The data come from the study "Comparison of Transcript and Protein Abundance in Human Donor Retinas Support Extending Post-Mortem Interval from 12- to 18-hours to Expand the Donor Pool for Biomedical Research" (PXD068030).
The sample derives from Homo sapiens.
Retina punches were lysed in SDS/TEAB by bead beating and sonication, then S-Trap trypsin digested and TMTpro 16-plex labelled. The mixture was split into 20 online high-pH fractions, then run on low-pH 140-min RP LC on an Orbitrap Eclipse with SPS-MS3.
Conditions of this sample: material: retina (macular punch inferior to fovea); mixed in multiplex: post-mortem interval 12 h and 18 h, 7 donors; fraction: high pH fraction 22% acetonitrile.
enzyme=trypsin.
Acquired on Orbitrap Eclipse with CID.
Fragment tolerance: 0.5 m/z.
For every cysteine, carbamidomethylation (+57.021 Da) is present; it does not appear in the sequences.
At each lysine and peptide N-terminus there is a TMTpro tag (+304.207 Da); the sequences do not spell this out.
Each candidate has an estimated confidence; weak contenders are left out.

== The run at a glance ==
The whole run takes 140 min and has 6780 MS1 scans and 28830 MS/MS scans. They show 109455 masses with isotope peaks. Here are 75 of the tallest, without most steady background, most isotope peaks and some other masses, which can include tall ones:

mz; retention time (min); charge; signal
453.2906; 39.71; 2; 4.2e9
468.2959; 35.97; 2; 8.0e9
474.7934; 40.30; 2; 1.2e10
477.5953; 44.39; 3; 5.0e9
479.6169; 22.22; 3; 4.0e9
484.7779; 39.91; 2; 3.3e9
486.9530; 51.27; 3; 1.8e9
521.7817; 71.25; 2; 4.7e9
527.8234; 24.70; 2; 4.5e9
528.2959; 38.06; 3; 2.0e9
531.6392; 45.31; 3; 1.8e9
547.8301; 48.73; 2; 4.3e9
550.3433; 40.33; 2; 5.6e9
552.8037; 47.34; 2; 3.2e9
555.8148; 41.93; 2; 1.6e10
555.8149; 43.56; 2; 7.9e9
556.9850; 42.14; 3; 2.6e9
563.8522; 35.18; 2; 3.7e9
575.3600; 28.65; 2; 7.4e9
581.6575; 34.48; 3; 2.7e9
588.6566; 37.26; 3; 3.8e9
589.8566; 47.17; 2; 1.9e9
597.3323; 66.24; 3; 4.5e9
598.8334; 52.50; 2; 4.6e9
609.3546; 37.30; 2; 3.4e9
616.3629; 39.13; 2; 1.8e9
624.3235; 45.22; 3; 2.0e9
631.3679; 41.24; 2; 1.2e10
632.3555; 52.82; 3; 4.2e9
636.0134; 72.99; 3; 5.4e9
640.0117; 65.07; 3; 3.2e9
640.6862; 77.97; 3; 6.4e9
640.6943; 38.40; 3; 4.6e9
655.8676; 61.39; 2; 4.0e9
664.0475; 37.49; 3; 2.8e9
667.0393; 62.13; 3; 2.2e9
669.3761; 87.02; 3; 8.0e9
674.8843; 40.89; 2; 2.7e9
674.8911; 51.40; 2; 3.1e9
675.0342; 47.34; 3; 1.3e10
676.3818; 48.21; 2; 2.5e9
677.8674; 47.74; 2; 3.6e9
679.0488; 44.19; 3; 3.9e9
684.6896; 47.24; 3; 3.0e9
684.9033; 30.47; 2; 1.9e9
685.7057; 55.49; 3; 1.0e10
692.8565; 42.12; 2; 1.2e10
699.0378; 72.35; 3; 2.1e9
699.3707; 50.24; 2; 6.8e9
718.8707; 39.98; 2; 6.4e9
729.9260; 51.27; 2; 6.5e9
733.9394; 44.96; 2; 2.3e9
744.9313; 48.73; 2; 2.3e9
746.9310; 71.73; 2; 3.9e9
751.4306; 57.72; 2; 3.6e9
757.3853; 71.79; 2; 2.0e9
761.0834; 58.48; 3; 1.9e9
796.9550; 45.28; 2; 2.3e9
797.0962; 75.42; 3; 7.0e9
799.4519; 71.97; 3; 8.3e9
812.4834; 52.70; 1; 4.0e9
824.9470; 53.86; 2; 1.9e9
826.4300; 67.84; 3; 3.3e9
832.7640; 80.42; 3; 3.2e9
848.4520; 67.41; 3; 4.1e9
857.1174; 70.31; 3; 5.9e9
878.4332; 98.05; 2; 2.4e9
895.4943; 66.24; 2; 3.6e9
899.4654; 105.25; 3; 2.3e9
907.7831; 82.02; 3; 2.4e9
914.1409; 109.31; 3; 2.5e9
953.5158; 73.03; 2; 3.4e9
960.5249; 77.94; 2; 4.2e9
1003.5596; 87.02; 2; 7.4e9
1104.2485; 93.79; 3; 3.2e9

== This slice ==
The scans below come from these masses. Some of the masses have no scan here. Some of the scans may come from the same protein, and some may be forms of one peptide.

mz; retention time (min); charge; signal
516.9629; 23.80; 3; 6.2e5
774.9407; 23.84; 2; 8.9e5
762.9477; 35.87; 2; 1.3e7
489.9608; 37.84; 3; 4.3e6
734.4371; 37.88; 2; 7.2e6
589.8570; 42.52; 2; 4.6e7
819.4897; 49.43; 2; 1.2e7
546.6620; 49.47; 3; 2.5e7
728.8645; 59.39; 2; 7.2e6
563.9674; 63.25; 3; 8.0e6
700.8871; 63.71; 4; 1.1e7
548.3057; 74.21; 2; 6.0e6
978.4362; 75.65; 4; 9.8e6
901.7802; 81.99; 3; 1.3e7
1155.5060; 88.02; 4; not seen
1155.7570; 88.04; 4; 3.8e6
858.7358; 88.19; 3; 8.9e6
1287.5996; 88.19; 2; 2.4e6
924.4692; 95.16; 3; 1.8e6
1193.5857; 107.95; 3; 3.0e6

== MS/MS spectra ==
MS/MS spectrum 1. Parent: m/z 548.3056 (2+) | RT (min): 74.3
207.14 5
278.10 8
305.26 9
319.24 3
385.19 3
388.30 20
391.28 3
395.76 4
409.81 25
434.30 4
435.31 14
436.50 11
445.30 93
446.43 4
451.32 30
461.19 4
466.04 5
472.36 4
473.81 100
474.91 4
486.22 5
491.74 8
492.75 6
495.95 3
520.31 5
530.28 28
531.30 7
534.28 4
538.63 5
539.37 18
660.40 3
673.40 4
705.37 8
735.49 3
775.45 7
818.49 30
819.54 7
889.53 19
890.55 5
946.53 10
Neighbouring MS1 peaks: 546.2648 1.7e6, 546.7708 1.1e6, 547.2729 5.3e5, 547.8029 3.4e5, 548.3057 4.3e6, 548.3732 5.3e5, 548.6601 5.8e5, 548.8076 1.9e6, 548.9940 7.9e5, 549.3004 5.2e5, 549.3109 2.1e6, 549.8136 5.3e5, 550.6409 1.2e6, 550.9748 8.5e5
Interpreted peaks:
- y2, 207.14
- y3, 278.10
- y4, 391.28
- y5, 520.31
- precursor-H2O²⁺, 539.37
- b4, 705.37
- b5, 818.49
- b5 iso1, 819.54
- b6, 889.53
- b6 iso1, 890.55
- b7, 946.53
Leading candidate: ALSEIAGM - high

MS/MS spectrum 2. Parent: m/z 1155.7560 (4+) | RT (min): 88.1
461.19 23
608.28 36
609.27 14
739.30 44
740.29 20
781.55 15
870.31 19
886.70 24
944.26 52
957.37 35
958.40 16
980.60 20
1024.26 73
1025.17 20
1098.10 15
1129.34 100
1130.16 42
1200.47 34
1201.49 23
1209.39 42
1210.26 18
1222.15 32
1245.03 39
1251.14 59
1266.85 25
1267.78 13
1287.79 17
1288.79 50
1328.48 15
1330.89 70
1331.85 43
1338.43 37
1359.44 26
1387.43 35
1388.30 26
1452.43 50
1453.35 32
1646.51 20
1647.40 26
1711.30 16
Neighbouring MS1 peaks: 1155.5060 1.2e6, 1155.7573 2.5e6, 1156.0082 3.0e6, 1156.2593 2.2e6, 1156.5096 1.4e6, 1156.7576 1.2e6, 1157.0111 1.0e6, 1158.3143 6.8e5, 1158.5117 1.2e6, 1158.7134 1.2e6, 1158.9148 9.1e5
Interpreted peaks:
- y4, 461.19
- y5, 608.28
- y5 iso1, 609.27
- y6, 739.30
- y6 iso1, 740.29
- b11²⁺, 781.55
- y7, 870.31
- b13²⁺, 886.70
- b14²⁺, 944.26
- y8, 957.37
- y8 iso1, 958.40
- y17²⁺, 980.60
- b15²⁺, 1024.26
- b17²⁺, 1129.34
- y10, 1200.47
- y10 iso1, 1201.49
- b18²⁺, 1209.39
- b19²⁺, 1266.85
- y11, 1328.48
- b20²⁺, 1330.89
- b21²⁺, 1359.44
- b22²⁺, 1387.43
- b23²⁺, 1452.43
- b26²⁺, 1646.51
Leading candidate: EGVM[+15.9949]EFLLANHPLDCPICDQGGECDLQDQSMMFGNDR at M+1 - medium; EGVM[+15.9949]EFLLAN[+0.9840]HPLDCPICDQGGECDLQDQSMMFGNDR - very low

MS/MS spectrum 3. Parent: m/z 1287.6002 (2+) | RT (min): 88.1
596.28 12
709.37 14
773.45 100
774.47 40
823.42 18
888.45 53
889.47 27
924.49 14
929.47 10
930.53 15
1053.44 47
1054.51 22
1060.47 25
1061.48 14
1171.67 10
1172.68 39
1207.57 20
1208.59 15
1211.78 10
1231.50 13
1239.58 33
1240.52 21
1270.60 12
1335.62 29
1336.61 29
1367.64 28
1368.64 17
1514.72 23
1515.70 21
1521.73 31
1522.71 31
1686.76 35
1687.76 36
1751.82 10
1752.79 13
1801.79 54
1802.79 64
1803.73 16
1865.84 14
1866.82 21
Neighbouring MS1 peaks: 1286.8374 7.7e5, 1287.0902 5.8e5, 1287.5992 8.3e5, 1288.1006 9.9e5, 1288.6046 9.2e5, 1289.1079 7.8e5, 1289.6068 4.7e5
Interpreted peaks:
- b2, 596.28
- b3, 709.37
- y7, 773.45
- y7 iso1, 774.47
- b4, 823.42
- y8, 888.45
- y8 iso1, 889.47
- b5, 924.49
- b6, 1053.44
- b6 iso1, 1054.51
- y10, 1060.47
- y10 iso1, 1061.48
- y11, 1207.57
- y11 iso1, 1208.59
- b7, 1239.58
- b7 iso1, 1240.52
- y13, 1335.62
- y13 iso1, 1336.61
- b9, 1367.64
- b9 iso1, 1368.64
- b10, 1514.72
- b10 iso1, 1515.70
- y14, 1521.73
- y14 iso1, 1522.71
- b12, 1686.76
- b12 iso1, 1687.76
- y16, 1751.82
- y16 iso1, 1752.79
- b13, 1801.79
- b13 iso1, 1802.79
- y17, 1865.84
Leading candidate: MCINTEWGAFGDDGALEDIR - high

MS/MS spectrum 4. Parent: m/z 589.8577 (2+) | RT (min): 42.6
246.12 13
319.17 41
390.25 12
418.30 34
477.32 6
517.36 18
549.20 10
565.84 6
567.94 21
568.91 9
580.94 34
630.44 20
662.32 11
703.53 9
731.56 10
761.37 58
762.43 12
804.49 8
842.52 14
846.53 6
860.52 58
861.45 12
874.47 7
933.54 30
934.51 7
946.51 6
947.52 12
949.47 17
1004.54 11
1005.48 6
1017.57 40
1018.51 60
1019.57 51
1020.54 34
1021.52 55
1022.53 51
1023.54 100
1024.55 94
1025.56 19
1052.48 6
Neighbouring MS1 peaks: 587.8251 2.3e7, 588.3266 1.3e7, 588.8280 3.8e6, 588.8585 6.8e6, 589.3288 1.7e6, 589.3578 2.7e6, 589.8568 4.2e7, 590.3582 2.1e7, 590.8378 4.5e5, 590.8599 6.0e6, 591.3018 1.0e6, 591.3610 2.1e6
Interpreted peaks:
- a1, 390.25
- b1, 418.30
- b2, 517.36
- y5, 549.20
- precursor-H2O²⁺, 580.94
- b3, 630.44
- y6, 662.32
- a4, 703.53
- b4, 731.56
- y7, 761.37
- y7 iso1, 762.43
- b5, 846.53
- b6, 947.52
- b7, 1004.54
- b7 iso1, 1005.48
Leading candidate: IVITDTGR - fairly high

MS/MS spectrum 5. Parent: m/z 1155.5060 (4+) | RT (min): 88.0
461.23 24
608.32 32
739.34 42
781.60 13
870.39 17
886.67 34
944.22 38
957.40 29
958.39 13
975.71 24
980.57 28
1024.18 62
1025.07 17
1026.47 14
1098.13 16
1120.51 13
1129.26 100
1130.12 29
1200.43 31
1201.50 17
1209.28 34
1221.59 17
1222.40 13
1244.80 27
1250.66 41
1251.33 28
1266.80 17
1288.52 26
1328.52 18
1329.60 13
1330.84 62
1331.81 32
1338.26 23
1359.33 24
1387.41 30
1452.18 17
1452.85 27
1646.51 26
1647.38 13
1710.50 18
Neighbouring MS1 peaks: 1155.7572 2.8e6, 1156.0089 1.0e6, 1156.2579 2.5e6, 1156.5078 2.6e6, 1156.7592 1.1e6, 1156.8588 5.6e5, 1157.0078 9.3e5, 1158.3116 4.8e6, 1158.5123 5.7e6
Interpreted peaks:
- y4, 461.23
- y5, 608.32
- y6, 739.34
- b11²⁺, 781.60
- y7, 870.39
- b13²⁺, 886.67
- b14²⁺, 944.22
- y8, 957.40
- y8 iso1, 958.39
- y17²⁺, 980.57
- b15²⁺, 1024.18
- b17²⁺, 1129.26
- y10, 1200.43
- y10 iso1, 1201.50
- b18²⁺, 1209.28
- b8-H2O, 1221.59
- b8-H2O iso1, 1222.40
- b19²⁺, 1266.80
- y11, 1328.52
- y11 iso1, 1329.60
- b20²⁺, 1330.84
- b21²⁺, 1359.33
- b22²⁺, 1387.41
- b23²⁺, 1452.18
- b27²⁺, 1710.50
Leading candidate: EGVM[+15.9949]EFLLANHPLDCPICDQGGECDLQDQSMMFGNDR - high

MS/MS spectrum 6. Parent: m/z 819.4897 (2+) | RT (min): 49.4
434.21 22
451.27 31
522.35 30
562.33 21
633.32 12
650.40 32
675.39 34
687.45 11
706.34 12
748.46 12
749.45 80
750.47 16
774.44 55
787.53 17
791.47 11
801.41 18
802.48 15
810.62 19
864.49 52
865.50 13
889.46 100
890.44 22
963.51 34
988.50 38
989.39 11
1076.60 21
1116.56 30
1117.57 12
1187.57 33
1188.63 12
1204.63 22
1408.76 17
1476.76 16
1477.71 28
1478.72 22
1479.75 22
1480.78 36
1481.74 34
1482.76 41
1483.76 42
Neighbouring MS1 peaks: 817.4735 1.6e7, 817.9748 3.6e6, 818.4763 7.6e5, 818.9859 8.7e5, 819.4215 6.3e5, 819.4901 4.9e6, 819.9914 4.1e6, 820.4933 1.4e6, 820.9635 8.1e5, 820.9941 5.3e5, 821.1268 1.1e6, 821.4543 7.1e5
Interpreted peaks:
- b1, 434.21
- y1, 451.27
- y2, 522.35
- b2, 562.33
- y3-NH3, 633.32
- y3, 650.40
- b3, 675.39
- y4, 749.45
- y4 iso1, 750.47
- b4, 774.44
- precursor-H2O²⁺, 810.62
- y5, 864.49
- y5 iso1, 865.50
- b5, 889.46
- b5 iso1, 890.44
- y6, 963.51
- b6, 988.50
- b6 iso1, 989.39
- y7, 1076.60
- b7, 1116.56
- b7 iso1, 1117.57
- b8, 1187.57
- b8 iso1, 1188.63
- y8, 1204.63
Leading candidate: EQLVDVQAK - high

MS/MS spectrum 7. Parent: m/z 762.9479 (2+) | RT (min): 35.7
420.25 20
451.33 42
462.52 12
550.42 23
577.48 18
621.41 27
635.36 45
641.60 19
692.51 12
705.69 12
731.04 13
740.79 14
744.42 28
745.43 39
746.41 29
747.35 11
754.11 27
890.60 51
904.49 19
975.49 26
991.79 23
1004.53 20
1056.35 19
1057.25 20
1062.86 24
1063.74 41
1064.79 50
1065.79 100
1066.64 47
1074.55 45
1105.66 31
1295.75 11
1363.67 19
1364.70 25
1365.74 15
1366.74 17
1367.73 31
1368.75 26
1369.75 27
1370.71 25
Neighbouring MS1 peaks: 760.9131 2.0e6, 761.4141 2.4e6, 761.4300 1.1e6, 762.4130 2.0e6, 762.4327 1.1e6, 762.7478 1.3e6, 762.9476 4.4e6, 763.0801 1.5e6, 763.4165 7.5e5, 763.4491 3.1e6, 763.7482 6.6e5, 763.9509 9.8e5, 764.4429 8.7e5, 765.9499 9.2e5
Interpreted peaks:
- b1, 420.25
- y1, 451.33
- y2, 550.42
- y3, 621.41
- b3, 635.36
- y4, 692.51
- precursor-H2O²⁺, 754.11
- y6, 890.60
- b6, 904.49
- b7, 975.49
- y7, 1004.53
- b8, 1074.55
- y8, 1105.66
Leading candidate: DTNPTAAVK - high

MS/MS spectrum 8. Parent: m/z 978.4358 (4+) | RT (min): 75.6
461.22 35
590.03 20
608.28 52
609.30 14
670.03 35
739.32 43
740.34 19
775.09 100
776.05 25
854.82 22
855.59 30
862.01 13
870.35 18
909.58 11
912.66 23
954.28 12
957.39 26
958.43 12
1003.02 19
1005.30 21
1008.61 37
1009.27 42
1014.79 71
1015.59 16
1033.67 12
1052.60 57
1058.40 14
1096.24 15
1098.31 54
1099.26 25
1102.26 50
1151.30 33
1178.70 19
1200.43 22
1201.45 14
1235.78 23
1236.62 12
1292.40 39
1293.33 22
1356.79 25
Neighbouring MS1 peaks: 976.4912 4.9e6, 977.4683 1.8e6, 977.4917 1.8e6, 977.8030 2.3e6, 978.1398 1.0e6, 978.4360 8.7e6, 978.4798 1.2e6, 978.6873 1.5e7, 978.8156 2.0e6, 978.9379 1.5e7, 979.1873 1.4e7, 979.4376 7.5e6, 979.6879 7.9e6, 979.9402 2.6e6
Relative to scan 5, this peptide measures about 708.28 Da lighter. The peaks in common include scan 5's y4, y5, y6, y7, y8 and y10. Moved by the same mass, divided by the ion's charge: scan 5's b14²⁺ to 590.03 (b8²⁺ here), b15²⁺ to 670.03 (b9²⁺ here), b17²⁺ to 775.09 (b11²⁺ here), b19²⁺ to 912.66 (b13²⁺ here), b21²⁺ to 1005.30 (b15²⁺ here).
Interpreted peaks:
- y4, 461.22
- b8²⁺, 590.03
- y5, 608.28
- y5 iso1, 609.30
- b9²⁺, 670.03
- y6, 739.32
- y6 iso1, 740.34
- b11²⁺, 775.09
- y7, 870.35
- b13²⁺, 912.66
- y8, 957.39
- y8 iso1, 958.43
- b15²⁺, 1005.30
- b16²⁺, 1033.67
- b17²⁺, 1098.31
- y19²⁺, 1102.26
- b8, 1178.70
- y10, 1200.43
- y10 iso1, 1201.45
- b19²⁺, 1235.78
- b20²⁺, 1292.40
Leading candidate: LLANHPLDCPICDQGGECDLQDQSMMFGNDR - high

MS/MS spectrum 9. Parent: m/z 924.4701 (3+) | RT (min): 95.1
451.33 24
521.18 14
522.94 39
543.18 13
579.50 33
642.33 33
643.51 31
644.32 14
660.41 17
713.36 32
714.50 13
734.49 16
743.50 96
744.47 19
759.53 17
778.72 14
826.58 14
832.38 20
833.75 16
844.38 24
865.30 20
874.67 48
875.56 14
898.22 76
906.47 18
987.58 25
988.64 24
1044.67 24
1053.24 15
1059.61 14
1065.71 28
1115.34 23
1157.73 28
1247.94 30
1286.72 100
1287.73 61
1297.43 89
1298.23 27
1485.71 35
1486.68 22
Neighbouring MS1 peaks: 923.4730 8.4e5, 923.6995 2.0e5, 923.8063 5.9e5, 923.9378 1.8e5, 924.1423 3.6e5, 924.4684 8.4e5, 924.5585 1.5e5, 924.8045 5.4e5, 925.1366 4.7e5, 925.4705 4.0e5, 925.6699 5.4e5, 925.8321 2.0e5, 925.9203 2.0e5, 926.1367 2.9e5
Interpreted peaks:
- b7²⁺, 522.94
- y4, 543.18
- b8²⁺, 579.50
- y5, 642.33
- b3, 660.41
- y6, 713.36
- y6 iso1, 714.50
- y13-H2O²⁺, 734.49
- y13²⁺, 743.50
- b4, 759.53
- y7, 826.58
- b5, 874.67
- b5 iso1, 875.56
- b6, 987.58
- b7, 1044.67
- b17²⁺, 1065.71
- b18²⁺, 1115.34
- b8, 1157.73
- b20²⁺, 1247.94
- b9, 1286.72
- b9 iso1, 1287.73
- b21²⁺, 1297.43
- y13, 1485.71
- y13 iso1, 1486.68
Leading candidate: EILVDLGLEPSEADCIAVQHVC - high

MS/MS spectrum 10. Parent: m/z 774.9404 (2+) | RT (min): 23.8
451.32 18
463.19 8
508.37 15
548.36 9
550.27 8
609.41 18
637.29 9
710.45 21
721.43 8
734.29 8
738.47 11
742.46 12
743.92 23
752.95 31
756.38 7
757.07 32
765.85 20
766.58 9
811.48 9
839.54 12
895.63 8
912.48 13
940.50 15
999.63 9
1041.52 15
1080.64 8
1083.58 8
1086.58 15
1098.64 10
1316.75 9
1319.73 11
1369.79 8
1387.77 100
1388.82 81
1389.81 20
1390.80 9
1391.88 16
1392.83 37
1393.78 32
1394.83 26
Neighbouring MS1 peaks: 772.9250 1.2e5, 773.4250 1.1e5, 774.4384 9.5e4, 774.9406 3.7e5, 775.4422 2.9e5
Interpreted peaks:
- y1, 451.32
- b2, 463.19
- y2, 508.37
- b3, 550.27
- y3, 609.41
- b4, 637.29
- y4, 710.45
- b5, 738.47
- precursor-H2O²⁺, 765.85
- y5, 811.48
- b6, 839.54
- y6, 912.48
- b7, 940.50
- y7, 999.63
- b8, 1041.52
- b9-H2O, 1080.64
- y8, 1086.58
- b9, 1098.64
Leading candidate: GTSSTTTTGK - high

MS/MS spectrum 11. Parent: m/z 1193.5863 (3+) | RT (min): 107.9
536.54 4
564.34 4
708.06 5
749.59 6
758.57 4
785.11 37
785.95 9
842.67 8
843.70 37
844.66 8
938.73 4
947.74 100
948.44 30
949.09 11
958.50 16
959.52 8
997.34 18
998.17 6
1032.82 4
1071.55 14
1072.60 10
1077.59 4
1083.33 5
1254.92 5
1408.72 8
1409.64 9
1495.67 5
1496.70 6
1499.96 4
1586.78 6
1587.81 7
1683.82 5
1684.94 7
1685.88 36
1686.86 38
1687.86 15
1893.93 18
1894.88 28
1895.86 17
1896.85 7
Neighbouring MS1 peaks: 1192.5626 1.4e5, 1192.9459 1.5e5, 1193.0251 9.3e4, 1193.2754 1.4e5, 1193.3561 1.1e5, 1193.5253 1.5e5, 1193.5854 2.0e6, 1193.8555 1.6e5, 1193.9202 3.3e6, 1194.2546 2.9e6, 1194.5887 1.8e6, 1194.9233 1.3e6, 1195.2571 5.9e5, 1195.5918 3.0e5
Interpreted peaks:
- y4, 564.34
- b9²⁺, 708.06
- b10²⁺, 758.57
- y14²⁺, 842.67
- b12²⁺, 843.70
- y16²⁺, 947.74
- b14²⁺, 948.44
- b5, 958.50
- b5 iso1, 959.52
- y17²⁺, 997.34
- y18²⁺, 1032.82
- b6, 1071.55
- b6 iso1, 1072.60
- y19²⁺, 1083.33
- y11, 1408.72
- y12, 1495.67
- y12 iso1, 1496.70
- b11, 1586.78
- b11 iso1, 1587.81
- y14, 1683.82
- b12, 1685.88
- b12 iso1, 1686.86
- y16, 1893.93
Leading candidate: EFDYVIN[+0.9840]DLTAVPISTSPEEDSTWEFLR - medium

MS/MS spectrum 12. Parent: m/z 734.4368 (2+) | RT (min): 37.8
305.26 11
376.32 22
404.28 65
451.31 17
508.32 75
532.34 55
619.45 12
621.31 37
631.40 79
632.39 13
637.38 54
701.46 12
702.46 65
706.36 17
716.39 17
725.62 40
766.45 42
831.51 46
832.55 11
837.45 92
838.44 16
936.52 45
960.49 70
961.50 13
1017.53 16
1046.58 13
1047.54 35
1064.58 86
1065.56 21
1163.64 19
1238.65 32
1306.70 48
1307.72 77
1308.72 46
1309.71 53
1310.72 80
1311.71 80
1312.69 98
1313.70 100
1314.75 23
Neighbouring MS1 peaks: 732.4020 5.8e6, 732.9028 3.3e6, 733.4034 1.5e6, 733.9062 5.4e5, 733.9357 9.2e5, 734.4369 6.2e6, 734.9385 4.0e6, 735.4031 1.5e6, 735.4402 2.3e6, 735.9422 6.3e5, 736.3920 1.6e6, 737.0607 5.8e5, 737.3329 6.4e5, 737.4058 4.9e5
Interpreted peaks:
- a1, 376.32
- b1, 404.28
- y1, 451.31
- y2, 508.32
- b2, 532.34
- y3-H2O, 619.45
- b3, 631.40
- b3 iso1, 632.39
- y3, 637.38
- b4, 702.46
- precursor-H2O²⁺, 725.62
- y4, 766.45
- b5, 831.51
- b5 iso1, 832.55
- y5, 837.45
- y5 iso1, 838.44
- y6, 936.52
- b6, 960.49
- b6 iso1, 961.50
- b7, 1017.53
- y7-H2O, 1046.58
- y7, 1064.58
- y7 iso1, 1065.56
Leading candidate: VQVAEEGK - high

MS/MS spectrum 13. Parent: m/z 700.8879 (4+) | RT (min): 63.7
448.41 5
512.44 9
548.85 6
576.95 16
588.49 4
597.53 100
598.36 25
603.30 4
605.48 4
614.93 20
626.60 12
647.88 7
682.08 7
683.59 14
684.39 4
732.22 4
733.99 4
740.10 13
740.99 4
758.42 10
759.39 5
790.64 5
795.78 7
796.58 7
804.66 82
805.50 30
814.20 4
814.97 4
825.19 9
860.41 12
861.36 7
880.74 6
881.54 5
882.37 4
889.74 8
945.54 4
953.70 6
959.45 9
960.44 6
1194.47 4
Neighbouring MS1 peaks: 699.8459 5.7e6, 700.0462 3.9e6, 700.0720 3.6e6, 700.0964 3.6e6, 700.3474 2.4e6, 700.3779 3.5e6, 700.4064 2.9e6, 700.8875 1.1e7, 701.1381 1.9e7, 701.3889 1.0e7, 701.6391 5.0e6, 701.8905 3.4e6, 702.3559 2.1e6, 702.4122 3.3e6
Interpreted peaks:
- b6²⁺, 448.41
- b7²⁺, 512.44
- y9²⁺, 548.85
- b8²⁺, 576.95
- y10²⁺, 597.53
- y5, 603.30
- b14³⁺, 614.93
- b9²⁺, 626.60
- b10²⁺, 683.59
- y6, 732.22
- b11²⁺, 740.10
- b5, 758.42
- b5 iso1, 759.39
- b12²⁺, 804.66
- y14²⁺, 825.19
- y7, 860.41
- y7 iso1, 861.36
- y15²⁺, 889.74
- y16²⁺, 953.70
- y8, 959.45
- y8 iso1, 960.44
Leading candidate: VILGAHQEVNLEPHVQEIEVSR - high

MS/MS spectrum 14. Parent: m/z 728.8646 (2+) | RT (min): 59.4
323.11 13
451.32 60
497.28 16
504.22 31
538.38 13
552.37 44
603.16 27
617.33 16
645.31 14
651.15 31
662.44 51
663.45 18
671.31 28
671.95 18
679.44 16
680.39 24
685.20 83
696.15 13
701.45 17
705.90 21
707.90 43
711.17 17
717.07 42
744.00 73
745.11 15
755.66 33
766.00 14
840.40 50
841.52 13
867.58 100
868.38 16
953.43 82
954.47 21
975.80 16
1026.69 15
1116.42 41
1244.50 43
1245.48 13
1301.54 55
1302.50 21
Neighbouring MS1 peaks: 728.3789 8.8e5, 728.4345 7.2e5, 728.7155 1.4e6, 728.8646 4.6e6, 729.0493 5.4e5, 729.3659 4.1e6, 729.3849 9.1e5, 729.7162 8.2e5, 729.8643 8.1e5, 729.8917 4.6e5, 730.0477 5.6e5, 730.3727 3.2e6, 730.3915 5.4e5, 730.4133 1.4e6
Interpreted peaks:
- y3-H2O, 323.11
- y4, 504.22
- a2, 552.37
- y5, 617.33
- b4, 840.40
- b4 iso1, 841.52
- b5, 953.43
- b5 iso1, 954.47
- b6, 1116.42
- b7, 1244.50
- b7 iso1, 1245.48
- b8, 1301.54
- b8 iso1, 1302.50
Leading candidate: DCFIIYQGH - high

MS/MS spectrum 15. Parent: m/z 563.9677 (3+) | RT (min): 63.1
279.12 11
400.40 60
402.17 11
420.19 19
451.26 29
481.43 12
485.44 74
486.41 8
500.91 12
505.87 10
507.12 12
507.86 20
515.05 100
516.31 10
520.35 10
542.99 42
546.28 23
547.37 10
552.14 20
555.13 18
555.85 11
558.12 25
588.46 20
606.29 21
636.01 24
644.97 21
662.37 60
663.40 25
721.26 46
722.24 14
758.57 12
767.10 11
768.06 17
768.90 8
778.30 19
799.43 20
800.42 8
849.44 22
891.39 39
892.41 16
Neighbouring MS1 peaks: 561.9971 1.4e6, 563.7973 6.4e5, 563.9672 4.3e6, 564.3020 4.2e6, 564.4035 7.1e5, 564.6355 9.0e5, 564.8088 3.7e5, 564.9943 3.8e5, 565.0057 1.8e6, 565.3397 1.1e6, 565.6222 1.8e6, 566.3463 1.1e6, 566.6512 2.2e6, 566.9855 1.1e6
Interpreted peaks:
- y6²⁺, 400.40
- y3, 402.17
- b1, 420.19
- y8²⁺, 485.44
- b7-H2O²⁺, 505.87
- b7²⁺, 515.05
- y9²⁺, 542.99
- precursor-H2O³⁺, 558.12
- b8²⁺, 588.46
- b3, 606.29
- y11²⁺ or b9-H2O²⁺, 636.01
- b9²⁺, 644.97
- y5, 662.37
- y5 iso1, 663.40
- b4, 721.26
- b4 iso1, 722.24
- b11²⁺, 758.57
- b5, 778.30
- y6, 799.43
- y6 iso1, 800.42
- b6, 891.39
- b6 iso1, 892.41
Leading candidate: N[+0.9840]GEN[+0.9840]GIHFLLNR - high

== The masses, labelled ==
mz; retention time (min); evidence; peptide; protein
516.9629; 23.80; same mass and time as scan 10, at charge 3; GTSSTTTTGK; PLG
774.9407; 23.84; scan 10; GTSSTTTTGK; PLG
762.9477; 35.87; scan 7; DTNPTAAVK; HKDC1
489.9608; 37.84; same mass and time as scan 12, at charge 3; VQVAEEGK; HKDC1
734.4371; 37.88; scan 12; VQVAEEGK; HKDC1
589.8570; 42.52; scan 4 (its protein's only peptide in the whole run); IVITDTGR; CNTNAP4 (rests on one peptide)
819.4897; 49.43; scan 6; EQLVDVQAK; HKDC1
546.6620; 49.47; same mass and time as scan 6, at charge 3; EQLVDVQAK; HKDC1
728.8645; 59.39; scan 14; DCFIIYQGH; NDUFS1
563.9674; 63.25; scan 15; N[+0.9840]GEN[+0.9840]GIHFLLNR; GRSF1
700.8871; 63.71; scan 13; VILGAHQEVNLEPHVQEIEVSR; PLG
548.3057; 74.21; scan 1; ALSEIAGM; NDUFS1
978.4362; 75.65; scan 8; LLANHPLDCPICDQGGECDLQDQSMMFGNDR; NDUFS1
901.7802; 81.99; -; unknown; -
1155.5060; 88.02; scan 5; EGVM[+15.9949]EFLLANHPLDCPICDQGGECDLQDQSMMFGNDR; NDUFS1
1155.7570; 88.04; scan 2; EGVM[+15.9949]EFLLANHPLDCPICDQGGECDLQDQSMMFGNDR at M+1 (modification uncertain); NDUFS1
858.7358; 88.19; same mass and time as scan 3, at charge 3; MCINTEWGAFGDDGALEDIR; HKDC1
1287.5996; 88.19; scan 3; MCINTEWGAFGDDGALEDIR; HKDC1
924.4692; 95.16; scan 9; EILVDLGLEPSEADCIAVQHVC; HKDC1
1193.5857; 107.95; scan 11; EFDYVIN[+0.9840]DLTAVPISTSPEEDSTWEFLR (uncertain); SMS, if the peptide is right

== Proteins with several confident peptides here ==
- Scans 1, 2, 5, 8 and 14: 4 peptides of NADH-ubiquinone oxidoreductase 75 kDa subunit, mitochondrial (NDUFS1, P28331). These scans cover residues 114-150, 563-571 and 625-632 of its 727 residues.
- Scans 3, 6, 7, 9 and 12: 5 peptides of Hexokinase HKDC1 (HKDC1, Q2TB90). These scans cover residues 54-62, 95-102, 255-274, 354-375 and 482-490 of its 917 residues.
- Scans 10 and 13: 2 peptides of Plasminogen (PLG, P00747). These scans cover residues 387-396 and 635-656 of its 810 residues.